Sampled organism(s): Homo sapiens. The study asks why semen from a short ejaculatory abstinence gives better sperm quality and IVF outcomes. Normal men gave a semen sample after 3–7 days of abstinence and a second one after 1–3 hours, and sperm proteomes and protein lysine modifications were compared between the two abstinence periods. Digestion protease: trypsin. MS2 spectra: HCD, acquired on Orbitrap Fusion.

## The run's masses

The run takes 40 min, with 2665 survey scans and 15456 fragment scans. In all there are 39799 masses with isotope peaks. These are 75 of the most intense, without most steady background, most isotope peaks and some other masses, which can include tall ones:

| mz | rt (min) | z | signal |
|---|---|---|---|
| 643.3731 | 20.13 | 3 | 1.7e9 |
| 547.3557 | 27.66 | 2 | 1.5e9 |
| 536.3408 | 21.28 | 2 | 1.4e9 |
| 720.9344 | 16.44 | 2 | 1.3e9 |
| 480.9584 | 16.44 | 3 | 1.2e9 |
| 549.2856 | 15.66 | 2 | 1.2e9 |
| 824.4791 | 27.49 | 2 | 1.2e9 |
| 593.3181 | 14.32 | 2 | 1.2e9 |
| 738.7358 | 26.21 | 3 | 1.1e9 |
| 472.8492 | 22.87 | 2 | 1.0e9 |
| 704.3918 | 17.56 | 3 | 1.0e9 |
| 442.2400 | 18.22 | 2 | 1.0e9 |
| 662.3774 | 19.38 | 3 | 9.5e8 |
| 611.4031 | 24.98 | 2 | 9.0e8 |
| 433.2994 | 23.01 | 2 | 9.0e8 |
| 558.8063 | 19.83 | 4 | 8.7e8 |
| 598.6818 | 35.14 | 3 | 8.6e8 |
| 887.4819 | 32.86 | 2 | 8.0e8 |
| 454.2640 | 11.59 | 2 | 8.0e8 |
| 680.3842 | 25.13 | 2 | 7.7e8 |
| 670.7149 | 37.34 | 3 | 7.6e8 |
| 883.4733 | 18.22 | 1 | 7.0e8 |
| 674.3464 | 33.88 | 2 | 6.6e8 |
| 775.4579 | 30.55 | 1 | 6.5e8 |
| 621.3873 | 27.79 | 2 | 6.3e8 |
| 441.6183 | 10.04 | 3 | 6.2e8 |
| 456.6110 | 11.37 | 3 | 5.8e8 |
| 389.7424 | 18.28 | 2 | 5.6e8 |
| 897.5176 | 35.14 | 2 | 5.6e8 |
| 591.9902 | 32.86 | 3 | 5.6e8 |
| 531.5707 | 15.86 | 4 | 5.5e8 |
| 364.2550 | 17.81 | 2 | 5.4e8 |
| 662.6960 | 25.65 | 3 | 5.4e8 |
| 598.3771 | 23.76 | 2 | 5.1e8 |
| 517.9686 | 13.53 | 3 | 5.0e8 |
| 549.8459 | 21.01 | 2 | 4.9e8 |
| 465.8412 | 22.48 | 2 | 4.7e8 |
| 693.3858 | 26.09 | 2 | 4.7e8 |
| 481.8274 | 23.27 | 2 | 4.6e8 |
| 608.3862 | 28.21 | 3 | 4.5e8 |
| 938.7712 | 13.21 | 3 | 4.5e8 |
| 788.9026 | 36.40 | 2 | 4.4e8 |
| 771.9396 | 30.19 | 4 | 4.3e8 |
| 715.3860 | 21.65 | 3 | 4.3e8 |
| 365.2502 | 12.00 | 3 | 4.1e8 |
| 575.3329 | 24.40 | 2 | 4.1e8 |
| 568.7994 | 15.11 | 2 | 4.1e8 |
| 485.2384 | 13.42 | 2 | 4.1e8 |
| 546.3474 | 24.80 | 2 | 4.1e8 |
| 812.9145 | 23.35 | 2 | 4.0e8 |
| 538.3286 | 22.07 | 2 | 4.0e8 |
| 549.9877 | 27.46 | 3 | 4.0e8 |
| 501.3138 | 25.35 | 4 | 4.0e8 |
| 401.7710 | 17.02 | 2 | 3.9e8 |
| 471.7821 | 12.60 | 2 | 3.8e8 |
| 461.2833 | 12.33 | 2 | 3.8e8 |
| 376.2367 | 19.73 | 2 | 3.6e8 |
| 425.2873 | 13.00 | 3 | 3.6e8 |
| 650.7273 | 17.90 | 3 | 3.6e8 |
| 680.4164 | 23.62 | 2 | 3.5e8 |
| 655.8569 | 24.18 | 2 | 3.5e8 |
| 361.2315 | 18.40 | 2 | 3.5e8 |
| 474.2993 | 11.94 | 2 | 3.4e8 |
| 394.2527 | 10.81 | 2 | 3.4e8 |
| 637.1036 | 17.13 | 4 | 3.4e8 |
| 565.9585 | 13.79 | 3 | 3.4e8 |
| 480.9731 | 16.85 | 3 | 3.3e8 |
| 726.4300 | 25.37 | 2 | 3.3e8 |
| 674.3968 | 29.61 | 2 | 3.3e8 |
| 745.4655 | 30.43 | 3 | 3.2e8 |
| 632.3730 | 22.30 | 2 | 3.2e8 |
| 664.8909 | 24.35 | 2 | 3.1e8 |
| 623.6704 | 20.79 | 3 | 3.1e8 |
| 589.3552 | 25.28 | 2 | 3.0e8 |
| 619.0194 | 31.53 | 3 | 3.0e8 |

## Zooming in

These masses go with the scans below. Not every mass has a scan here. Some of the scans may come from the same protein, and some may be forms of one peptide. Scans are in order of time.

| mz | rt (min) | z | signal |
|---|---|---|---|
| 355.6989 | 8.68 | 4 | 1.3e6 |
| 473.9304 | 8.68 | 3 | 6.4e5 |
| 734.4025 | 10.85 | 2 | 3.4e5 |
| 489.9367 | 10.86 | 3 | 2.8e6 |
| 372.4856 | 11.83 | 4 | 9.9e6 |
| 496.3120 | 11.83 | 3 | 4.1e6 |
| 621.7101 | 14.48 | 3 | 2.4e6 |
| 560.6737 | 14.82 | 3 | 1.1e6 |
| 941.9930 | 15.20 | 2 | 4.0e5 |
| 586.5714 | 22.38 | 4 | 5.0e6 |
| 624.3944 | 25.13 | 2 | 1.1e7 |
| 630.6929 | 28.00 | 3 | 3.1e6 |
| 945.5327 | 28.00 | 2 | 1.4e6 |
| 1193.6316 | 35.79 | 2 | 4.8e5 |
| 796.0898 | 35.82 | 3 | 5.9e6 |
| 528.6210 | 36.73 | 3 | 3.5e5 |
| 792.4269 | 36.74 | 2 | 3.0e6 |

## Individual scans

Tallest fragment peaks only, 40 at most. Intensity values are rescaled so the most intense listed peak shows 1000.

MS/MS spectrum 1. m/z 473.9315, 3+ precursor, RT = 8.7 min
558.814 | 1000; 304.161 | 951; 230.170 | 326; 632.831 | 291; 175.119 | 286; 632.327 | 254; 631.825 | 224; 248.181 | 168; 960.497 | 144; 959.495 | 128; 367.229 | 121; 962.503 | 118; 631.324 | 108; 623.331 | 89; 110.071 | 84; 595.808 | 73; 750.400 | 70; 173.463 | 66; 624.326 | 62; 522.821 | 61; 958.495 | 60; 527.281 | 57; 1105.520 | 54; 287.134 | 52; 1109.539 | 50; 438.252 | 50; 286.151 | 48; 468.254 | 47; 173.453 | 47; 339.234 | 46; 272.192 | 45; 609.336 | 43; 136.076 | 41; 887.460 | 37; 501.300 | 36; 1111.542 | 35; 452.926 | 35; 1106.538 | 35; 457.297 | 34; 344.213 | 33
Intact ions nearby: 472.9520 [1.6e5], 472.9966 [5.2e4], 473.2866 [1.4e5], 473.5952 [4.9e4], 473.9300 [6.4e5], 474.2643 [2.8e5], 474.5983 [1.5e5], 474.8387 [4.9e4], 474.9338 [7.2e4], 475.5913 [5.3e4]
Call: [+229.1629]-HYNK[+229.1629]DER
Est. probability: 0.90
Could also be: none
From: Dynein axonemal heavy chain 10 (DNAH10, Q8IVF4)
Assignments: 110.071 immonium H, 136.076 immonium Y, 175.119 y1, 230.170 tag ion, 286.151 y2-H2O, 287.134 y2-NH3, 304.161 y2, 339.234 a1, 367.229 b1, 468.254 precursor-NH3^3, 501.300 b4^2, 527.281 y6^2, 558.814 b5^2, 623.331 b6^2, 750.400 int YNK[+229.1629]D

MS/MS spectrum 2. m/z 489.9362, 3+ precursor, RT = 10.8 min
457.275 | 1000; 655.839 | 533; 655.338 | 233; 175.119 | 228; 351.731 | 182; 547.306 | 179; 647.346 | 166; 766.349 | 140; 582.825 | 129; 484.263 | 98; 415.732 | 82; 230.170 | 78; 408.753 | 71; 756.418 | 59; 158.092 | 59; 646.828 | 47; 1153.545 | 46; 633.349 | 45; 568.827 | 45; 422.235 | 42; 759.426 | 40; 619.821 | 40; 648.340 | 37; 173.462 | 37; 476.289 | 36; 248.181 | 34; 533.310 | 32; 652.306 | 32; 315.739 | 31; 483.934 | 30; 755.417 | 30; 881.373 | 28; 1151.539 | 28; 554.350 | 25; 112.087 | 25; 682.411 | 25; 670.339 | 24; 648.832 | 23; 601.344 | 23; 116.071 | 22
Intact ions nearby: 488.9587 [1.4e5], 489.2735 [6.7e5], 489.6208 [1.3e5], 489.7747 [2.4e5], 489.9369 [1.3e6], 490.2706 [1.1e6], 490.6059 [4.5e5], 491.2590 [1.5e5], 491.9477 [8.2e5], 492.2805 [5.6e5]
Call: [+229.1629]-K[+229.1629]DNYNAER
Est. probability: 0.99
Could also be: none
From: Rab-3A-interacting protein (RAB3IP, Q96QF0)
Assignments: 112.087 immonium R-NH3, 158.092 y1-NH3, 175.119 y1, 230.170 tag ion, 351.731 b2^2, 408.753 b3^2, 483.934 precursor-H2O^3, 484.263 precursor-NH3^3, 547.306 b5^2, 582.825 b6^2, 647.346 b7^2, 652.306 y5, 766.349 y6, 881.373 y7

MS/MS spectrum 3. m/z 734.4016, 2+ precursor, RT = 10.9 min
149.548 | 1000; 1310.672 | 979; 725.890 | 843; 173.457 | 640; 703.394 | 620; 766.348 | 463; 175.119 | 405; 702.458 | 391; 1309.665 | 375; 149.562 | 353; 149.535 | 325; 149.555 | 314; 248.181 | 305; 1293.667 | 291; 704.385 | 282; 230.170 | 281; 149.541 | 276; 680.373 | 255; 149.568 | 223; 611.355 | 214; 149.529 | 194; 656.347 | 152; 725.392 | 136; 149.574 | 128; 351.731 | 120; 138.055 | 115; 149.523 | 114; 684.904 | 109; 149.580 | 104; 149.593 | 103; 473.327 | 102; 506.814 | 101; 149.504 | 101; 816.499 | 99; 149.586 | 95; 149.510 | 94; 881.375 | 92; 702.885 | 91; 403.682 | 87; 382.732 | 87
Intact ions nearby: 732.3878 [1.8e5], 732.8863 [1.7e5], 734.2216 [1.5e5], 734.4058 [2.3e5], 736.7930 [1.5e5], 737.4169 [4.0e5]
Same neutral mass as scan 2, in a different charge state and at about the same time. Recurring here: scan 2's y1, y6 and y7.
Call: [+229.1629]-K[+229.1629]DNYNAER
Est. probability: 0.95
Could also be: none
From: Rab-3A-interacting protein (RAB3IP, Q96QF0)
Assignments: 175.119 y1, 230.170 tag ion, 702.458 b2, 725.392 precursor-H2O^2, 725.890 precursor-NH3^2, 766.348 y6, 816.499 b3, 881.375 y7

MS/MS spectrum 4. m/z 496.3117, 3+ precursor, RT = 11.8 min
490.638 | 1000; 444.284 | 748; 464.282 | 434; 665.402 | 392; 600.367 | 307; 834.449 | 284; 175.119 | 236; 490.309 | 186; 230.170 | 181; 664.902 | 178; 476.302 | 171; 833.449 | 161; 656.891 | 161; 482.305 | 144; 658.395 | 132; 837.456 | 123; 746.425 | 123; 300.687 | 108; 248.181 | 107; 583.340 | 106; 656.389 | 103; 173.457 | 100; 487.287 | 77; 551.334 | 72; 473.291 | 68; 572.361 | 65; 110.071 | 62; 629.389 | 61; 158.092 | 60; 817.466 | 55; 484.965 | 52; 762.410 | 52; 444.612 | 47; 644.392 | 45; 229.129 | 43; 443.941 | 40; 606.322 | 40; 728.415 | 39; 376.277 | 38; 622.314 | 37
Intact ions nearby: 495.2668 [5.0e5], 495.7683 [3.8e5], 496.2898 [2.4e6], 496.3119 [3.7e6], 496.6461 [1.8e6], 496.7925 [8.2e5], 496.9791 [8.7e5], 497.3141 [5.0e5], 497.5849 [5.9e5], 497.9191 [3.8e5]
Call: [+229.1629]-RVDIQNK[+229.1629]R
Est. probability: 0.90
Could also be: none
From: Transcriptional activator protein Pur-alpha (PURA, Q00577)
Assignments: 158.092 y1-NH3, 175.119 y1, 230.170 tag ion, 300.687 b3^2, 444.284 y5^2, 490.309 precursor-H2O^3, 490.638 precursor-NH3^3, 551.334 y7^2, 583.340 b3-NH3, 600.367 b3, 629.389 y3-NH3

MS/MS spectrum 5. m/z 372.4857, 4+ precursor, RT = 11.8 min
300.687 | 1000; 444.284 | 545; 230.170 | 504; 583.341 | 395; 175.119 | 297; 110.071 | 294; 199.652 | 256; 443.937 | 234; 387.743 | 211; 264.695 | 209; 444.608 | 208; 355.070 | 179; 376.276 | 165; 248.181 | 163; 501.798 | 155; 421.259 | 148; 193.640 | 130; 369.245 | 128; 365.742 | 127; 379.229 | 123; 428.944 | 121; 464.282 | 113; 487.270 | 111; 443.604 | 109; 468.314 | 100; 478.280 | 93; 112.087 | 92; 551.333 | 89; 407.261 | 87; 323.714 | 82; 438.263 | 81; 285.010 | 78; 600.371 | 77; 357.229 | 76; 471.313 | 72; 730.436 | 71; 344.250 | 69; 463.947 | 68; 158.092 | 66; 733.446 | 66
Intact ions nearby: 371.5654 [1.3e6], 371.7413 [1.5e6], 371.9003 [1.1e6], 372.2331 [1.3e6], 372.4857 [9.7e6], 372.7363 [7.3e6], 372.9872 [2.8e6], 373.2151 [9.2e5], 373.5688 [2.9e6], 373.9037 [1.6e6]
Same neutral mass as scan 4, in a different charge state and at about the same time. Shared peaks include that scan's b3, b3^2, y1, y5^2 and y7^2.
Call: [+229.1629]-RVDIQNK[+229.1629]R
Est. probability: 0.99
Could also be: none
From: Transcriptional activator protein Pur-alpha (PURA, Q00577)
Assignments: 112.087 immonium R-NH3, 158.092 y1-NH3, 175.119 y1, 193.640 b1^2, 230.170 tag ion, 300.687 b3^2, 323.714 y3^2, 357.229 b4^2, 379.229 y4-NH3^2, 387.743 y4^2, 421.259 b5^2, 444.284 y5^2, 468.314 b2-NH3, 478.280 b6^2, 501.798 y6^2, 551.333 y7^2, 583.341 b3-NH3, 600.371 b3

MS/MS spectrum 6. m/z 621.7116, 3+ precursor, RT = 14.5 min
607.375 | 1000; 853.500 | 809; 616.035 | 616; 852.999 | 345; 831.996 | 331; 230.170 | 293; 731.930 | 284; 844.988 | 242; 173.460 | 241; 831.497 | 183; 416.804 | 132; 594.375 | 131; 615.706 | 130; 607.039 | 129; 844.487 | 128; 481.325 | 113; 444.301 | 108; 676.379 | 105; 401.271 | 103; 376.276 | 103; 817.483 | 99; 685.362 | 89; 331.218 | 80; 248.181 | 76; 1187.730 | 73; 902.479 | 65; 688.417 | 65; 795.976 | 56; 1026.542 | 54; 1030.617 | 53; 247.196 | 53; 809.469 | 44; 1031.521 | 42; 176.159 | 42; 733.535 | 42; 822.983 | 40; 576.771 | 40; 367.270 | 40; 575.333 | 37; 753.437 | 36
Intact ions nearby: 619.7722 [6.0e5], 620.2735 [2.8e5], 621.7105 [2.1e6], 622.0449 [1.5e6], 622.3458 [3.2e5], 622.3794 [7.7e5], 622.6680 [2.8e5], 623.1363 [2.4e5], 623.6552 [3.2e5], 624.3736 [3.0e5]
Call: not identified

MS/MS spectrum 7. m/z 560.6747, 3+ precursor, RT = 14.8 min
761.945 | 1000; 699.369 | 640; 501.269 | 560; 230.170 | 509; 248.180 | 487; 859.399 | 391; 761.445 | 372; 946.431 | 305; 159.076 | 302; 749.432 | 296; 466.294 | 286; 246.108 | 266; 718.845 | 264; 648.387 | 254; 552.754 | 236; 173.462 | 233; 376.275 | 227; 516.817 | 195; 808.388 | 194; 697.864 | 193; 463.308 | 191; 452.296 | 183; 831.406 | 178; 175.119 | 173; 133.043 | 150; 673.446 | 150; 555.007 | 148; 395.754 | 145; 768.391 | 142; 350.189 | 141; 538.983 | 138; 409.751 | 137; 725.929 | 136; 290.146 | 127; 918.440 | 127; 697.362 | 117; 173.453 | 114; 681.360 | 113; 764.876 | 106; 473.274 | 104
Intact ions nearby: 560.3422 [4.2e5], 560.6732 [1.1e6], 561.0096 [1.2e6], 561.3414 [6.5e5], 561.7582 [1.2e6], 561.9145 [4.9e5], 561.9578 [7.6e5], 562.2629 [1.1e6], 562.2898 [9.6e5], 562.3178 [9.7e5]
Call: [+229.1629]-K[+229.1629]C[+57.0215]ALTGQSK[+229.1629]
Est. probability: 0.99
Could also be: none
From: Rab-3A-interacting protein (RAB3IP, Q96QF0)
Assignments: 133.043 immonium C(cam), 230.170 tag ion, 376.275 y1, 409.751 b3^2, 463.308 y2, 466.294 b4^2, 516.817 b5^2, 648.387 y4, 749.432 y5

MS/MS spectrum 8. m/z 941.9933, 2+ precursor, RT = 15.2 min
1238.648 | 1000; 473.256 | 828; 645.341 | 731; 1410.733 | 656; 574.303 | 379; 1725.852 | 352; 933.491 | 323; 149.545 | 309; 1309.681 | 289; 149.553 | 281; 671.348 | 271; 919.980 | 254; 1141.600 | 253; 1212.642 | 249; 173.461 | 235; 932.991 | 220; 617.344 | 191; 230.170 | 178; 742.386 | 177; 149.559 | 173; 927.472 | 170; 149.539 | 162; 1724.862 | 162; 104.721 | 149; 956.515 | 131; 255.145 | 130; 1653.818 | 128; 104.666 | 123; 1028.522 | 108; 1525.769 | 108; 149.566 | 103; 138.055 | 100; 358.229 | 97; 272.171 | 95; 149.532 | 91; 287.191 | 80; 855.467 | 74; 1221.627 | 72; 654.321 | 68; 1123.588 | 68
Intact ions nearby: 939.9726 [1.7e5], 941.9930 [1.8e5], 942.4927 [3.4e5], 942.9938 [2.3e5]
Call: [+229.1629]-GADTAPGQTIAPTGGSPR
Est. probability: 0.99
Could also be: none
From: Putative POM121-like protein 1-like (A6NNC1)
Assignments: 230.170 tag ion, 255.145 y2-NH3, 272.171 y2, 287.191 b1, 358.229 b2, 473.256 b3, 574.303 b4, 617.344 a5, 645.341 b5, 654.321 y7-NH3, 671.348 y7, 742.386 b6, 855.467 y9, 927.472 b8, 932.991 precursor-H2O^2, 933.491 precursor-H2O^2 isotope, 956.515 y10, 1028.522 b9, 1123.588 b10-H2O, 1141.600 b10, 1212.642 b11, 1221.627 y13-NH3, 1238.648 y13, 1410.733 b13, 1525.769 y16

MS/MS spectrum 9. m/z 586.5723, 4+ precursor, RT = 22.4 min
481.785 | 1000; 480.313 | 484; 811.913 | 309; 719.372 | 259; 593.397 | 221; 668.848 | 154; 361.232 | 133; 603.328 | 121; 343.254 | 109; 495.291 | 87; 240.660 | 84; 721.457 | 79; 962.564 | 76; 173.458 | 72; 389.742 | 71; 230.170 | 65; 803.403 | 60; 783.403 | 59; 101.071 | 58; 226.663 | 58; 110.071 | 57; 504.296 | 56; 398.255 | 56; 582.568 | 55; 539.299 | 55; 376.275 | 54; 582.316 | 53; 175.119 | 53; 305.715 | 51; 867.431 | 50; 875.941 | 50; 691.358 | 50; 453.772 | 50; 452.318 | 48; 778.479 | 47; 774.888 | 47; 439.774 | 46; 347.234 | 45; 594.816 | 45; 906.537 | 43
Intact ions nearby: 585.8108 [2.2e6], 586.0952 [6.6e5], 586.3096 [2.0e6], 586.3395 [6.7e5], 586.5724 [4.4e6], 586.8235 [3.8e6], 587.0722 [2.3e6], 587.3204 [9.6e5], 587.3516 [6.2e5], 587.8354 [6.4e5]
Call: [+229.1629]-LHLQGQTMQDPFGEK[+229.1629]R
Est. probability: 0.99
Could also be: none
From: Ubiquitin-conjugating enzyme E2 Z (UBE2Z, Q9H832)
Assignments: 101.071 immonium Q, 110.071 immonium H, 175.119 y1, 230.170 tag ion, 240.660 b2^2, 343.254 b1, 361.232 b4^2, 389.742 b5^2, 452.318 a2, 453.772 b6^2, 480.313 b2, 481.785 y6^2, 495.291 b7-H2O^2, 504.296 b7^2, 539.299 y7^2, 582.316 precursor-NH3^4, 582.568 precursor-NH3^4 isotope, 593.397 b3, 594.816 y8-NH3^2, 603.328 y8^2, 668.848 y9^2, 691.358 b10^2, 719.372 y10^2, 721.457 b4, 774.888 y11-NH3^2, 778.479 b5, 783.403 y11^2, 803.403 y12-NH3^2, 811.913 y12^2, 867.431 y13-NH3^2, 875.941 y13^2, 906.537 b6, 962.564 y6

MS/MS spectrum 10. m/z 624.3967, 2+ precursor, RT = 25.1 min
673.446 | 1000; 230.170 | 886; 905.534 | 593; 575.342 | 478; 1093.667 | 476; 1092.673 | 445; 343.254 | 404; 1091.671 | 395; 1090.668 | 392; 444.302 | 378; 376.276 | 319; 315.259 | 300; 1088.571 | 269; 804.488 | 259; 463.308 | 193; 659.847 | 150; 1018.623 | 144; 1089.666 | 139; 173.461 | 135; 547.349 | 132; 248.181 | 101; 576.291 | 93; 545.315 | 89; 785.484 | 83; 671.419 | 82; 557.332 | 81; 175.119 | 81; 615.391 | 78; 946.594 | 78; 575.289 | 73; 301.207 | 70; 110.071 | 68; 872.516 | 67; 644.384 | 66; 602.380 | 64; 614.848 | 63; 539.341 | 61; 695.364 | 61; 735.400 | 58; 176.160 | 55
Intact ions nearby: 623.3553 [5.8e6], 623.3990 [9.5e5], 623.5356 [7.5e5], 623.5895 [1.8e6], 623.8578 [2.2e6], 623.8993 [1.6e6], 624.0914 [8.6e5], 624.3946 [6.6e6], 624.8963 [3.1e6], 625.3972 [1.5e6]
Call: [+229.1629]-ITMPLSK[+229.1629]
Est. probability: 0.98
Could also be: none
From: Dynein axonemal heavy chain 10 (DNAH10, Q8IVF4)
Assignments: 230.170 tag ion, 315.259 a1, 343.254 b1, 376.276 y1, 444.302 b2, 463.308 y2, 547.349 a3, 557.332 b3-H2O, 575.342 b3, 615.391 precursor-H2O^2, 673.446 y4, 785.484 b5, 804.488 y5, 872.516 b6, 905.534 y6

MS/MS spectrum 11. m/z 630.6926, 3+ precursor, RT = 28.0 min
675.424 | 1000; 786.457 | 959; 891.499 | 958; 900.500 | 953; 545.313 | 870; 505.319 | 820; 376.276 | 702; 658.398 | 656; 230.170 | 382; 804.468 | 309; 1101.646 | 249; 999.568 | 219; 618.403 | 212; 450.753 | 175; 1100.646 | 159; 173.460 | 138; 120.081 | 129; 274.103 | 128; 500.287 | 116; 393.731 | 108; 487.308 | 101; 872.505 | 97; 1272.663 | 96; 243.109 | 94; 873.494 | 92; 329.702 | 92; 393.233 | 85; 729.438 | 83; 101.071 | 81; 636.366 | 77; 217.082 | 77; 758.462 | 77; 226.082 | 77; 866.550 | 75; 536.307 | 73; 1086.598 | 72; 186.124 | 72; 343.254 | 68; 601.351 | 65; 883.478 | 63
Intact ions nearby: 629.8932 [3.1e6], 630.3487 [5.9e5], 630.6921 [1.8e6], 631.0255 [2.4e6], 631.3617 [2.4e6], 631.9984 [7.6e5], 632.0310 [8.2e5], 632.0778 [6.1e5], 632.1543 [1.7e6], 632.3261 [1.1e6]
Call: [+229.1629]-LSDLQNVSEGLEK[+229.1629]
Est. probability: 0.99
Could also be: none
From: Dynein axonemal heavy chain 10 (DNAH10, Q8IVF4)
Assignments: 101.071 immonium Q, 217.082 int SE, 230.170 tag ion, 243.109 int QN, 274.103 int SEG, 329.702 y4-NH3^2, 343.254 b1, 376.276 y1, 393.731 y5-H2O^2, 487.308 y2-H2O, 505.319 y2, 545.313 b3, 618.403 y3, 658.398 b4, 675.424 y4, 758.462 a5, 786.457 b5, 804.468 y5, 872.505 a6, 873.494 y6-H2O, 883.478 b6-NH3, 891.499 y6, 900.500 b6, 999.568 b7, 1086.598 b8, 1272.663 b10

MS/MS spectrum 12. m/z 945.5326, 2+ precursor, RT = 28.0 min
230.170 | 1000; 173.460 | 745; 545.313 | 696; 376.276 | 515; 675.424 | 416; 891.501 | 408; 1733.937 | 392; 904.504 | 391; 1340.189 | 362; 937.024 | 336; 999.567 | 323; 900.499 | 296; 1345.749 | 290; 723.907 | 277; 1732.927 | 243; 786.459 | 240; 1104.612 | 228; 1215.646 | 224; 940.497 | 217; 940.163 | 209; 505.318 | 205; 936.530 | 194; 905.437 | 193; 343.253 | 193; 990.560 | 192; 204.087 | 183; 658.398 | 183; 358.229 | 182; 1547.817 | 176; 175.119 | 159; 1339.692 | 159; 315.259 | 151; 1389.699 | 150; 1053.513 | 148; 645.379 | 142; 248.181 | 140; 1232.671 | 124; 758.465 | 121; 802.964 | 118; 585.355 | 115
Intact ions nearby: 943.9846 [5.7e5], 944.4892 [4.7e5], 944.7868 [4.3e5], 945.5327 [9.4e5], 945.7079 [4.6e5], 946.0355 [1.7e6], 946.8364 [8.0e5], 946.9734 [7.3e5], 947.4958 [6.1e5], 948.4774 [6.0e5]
The same neutral mass as scan 11, at another charge and at about the same time. The peaks in common include that scan's b4, b5, b6, b7, y1, y2, y4 and y6.
Call: [+229.1629]-LSDLQNVSEGLEK[+229.1629]
Est. probability: 0.99
Could also be: none
From: Dynein axonemal heavy chain 10 (DNAH10, Q8IVF4)
Assignments: 230.170 tag ion, 315.259 a1, 343.253 b1, 376.276 y1, 505.318 y2, 545.313 b3, 658.398 b4, 675.424 y4, 758.465 a5, 786.459 b5, 891.501 y6, 900.499 b6, 936.530 precursor-H2O^2, 937.024 precursor-NH3^2, 990.560 y7, 999.567 b7, 1104.612 y8, 1215.646 b9, 1232.671 y9, 1345.749 y10, 1547.817 y12

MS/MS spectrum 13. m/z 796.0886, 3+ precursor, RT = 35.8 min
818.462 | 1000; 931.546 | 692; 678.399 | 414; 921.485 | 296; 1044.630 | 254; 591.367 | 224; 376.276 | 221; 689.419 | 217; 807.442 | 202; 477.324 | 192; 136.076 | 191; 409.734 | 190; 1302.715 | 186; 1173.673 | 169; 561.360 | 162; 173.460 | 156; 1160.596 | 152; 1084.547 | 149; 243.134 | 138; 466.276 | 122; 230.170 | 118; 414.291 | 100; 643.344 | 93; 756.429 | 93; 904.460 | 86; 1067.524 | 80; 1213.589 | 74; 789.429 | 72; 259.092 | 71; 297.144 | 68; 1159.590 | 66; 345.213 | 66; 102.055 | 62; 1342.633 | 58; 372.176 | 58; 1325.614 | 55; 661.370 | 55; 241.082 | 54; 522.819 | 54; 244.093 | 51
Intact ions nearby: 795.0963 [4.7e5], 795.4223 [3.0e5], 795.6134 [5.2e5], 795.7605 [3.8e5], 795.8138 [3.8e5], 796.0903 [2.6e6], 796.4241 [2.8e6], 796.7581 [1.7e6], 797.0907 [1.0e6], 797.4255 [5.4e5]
Call: [+229.1629]-ALFQEILEEYNESNTK[+229.1629]
Est. probability: 0.99
Could also be: none
From: Dynein axonemal heavy chain 10 (DNAH10, Q8IVF4)
Assignments: 102.055 immonium E, 136.076 immonium Y, 230.170 tag ion, 241.082 int EE-H2O, 243.134 int EI, 244.093 int NE, 259.092 int EE, 372.176 int LEE, 376.276 y1, 414.291 b2, 477.324 y2, 561.360 b3, 591.367 y3, 661.370 y4-NH3, 678.399 y4, 689.419 b4, 789.429 y5-H2O, 807.442 y5, 818.462 b5, 904.460 y6-NH3, 921.485 y6, 931.546 b6, 1044.630 b7, 1067.524 y7-NH3, 1084.547 y7, 1173.673 b8, 1213.589 y8, 1302.715 b9, 1325.614 y9-NH3, 1342.633 y9

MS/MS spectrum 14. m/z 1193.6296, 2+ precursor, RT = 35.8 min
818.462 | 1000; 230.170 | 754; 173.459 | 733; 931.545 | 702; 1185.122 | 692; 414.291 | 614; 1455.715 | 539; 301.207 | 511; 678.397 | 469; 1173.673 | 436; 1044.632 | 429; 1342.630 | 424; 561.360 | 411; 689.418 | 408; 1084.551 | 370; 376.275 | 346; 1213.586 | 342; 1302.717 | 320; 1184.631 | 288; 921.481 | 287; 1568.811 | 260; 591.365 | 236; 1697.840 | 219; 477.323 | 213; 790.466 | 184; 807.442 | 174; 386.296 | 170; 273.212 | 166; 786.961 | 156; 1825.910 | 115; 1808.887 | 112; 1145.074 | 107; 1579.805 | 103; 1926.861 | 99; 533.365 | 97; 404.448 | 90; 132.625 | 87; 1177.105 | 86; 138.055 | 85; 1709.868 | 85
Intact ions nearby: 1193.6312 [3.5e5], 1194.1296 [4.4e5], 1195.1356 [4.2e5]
Same neutral mass as scan 13, in a different charge state and at about the same time. Recurring here: scan 13's y2, y3, y4, y5, y6, y7, y8 and y9.
Call: [+229.1629]-ALFQEILEEYNESNTK[+229.1629]
Est. probability: 0.99
Could also be: none
From: Dynein axonemal heavy chain 10 (DNAH10, Q8IVF4)
Assignments: 230.170 tag ion, 273.212 a1, 301.207 b1, 376.275 y1, 386.296 a2, 414.291 b2, 477.323 y2, 533.365 a3, 561.360 b3, 591.365 y3, 678.397 y4, 689.418 b4, 790.466 a5, 807.442 y5, 818.462 b5, 921.481 y6, 931.545 b6, 1044.632 b7, 1084.551 y7, 1173.673 b8, 1184.631 precursor-H2O^2, 1185.122 precursor-NH3^2, 1213.586 y8, 1302.717 b9, 1342.630 y9, 1455.715 y10, 1568.811 y11, 1697.840 y12, 1808.887 y13-NH3, 1825.910 y13

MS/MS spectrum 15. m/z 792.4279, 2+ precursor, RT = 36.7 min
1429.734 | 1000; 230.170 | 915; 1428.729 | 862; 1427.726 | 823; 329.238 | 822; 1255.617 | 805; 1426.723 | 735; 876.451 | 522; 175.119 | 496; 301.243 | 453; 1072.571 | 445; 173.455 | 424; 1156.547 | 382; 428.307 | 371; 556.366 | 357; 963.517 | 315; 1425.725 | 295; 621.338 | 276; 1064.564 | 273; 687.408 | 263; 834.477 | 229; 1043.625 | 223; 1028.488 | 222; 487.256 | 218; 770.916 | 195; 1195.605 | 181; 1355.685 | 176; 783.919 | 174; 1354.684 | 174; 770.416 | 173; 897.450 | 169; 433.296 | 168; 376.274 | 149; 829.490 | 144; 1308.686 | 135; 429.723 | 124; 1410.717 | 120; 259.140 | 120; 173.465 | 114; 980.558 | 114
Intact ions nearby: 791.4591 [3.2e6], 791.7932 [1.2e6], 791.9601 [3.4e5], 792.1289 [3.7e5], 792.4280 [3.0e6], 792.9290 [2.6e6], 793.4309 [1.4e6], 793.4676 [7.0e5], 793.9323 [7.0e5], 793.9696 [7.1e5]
Call: [+229.1629]-VVQMFETMLTR
Est. probability: 0.99
Could also be: none
From: Dynein axonemal heavy chain 10 (DNAH10, Q8IVF4)
Assignments: 175.119 y1, 230.170 tag ion, 259.140 y2-NH3, 301.243 a1, 329.238 b1, 428.307 b2, 556.366 b3, 621.338 y5, 687.408 b4, 783.919 precursor-NH3^2, 834.477 b5, 897.450 y7, 963.517 b6, 1028.488 y8, 1064.564 b7, 1156.547 y9, 1195.605 b8, 1255.617 y10, 1308.686 b9

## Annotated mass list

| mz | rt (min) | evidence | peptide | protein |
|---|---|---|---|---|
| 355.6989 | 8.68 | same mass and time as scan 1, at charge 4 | [+229.1629]-HYNK[+229.1629]DER | DNAH10 |
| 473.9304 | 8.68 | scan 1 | [+229.1629]-HYNK[+229.1629]DER | DNAH10 |
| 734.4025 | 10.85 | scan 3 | [+229.1629]-K[+229.1629]DNYNAER | RAB3IP |
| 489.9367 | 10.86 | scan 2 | [+229.1629]-K[+229.1629]DNYNAER | RAB3IP |
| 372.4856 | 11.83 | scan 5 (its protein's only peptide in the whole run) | [+229.1629]-RVDIQNK[+229.1629]R | PURA (rests on one peptide) |
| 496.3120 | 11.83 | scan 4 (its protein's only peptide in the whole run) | [+229.1629]-RVDIQNK[+229.1629]R | PURA (rests on one peptide) |
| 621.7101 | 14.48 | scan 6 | unlabelled | - |
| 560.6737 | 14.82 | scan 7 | [+229.1629]-K[+229.1629]C[+57.0215]ALTGQSK[+229.1629] | RAB3IP |
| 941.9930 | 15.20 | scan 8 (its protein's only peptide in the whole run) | [+229.1629]-GADTAPGQTIAPTGGSPR | Putative POM121-like protein 1-like (A6NNC1) (rests on one peptide) |
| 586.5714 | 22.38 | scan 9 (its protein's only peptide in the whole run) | [+229.1629]-LHLQGQTMQDPFGEK[+229.1629]R | UBE2Z (rests on one peptide) |
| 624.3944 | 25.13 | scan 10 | [+229.1629]-ITMPLSK[+229.1629] | DNAH10 |
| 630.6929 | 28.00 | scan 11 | [+229.1629]-LSDLQNVSEGLEK[+229.1629] | DNAH10 |
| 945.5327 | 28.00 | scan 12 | [+229.1629]-LSDLQNVSEGLEK[+229.1629] | DNAH10 |
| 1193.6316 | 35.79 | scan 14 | [+229.1629]-ALFQEILEEYNESNTK[+229.1629] | DNAH10 |
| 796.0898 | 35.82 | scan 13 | [+229.1629]-ALFQEILEEYNESNTK[+229.1629] | DNAH10 |
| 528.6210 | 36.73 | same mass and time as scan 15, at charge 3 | [+229.1629]-VVQMFETMLTR | DNAH10 |
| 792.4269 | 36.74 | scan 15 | [+229.1629]-VVQMFETMLTR | DNAH10 |

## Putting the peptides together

- Scans 1, 10, 11, 12, 13, 14 and 15: 5 peptides of Dynein axonemal heavy chain 10 (DNAH10, Q8IVF4). These scans cover residues 380-386, 1537-1549, 1726-1732, 2096-2106 and 2757-2772 of its 4471 residues.
- Scans 2, 3 and 7: 2 peptides of Rab-3A-interacting protein (RAB3IP, Q96QF0). These scans cover residues 125-132 and 394-402 of its 476 residues.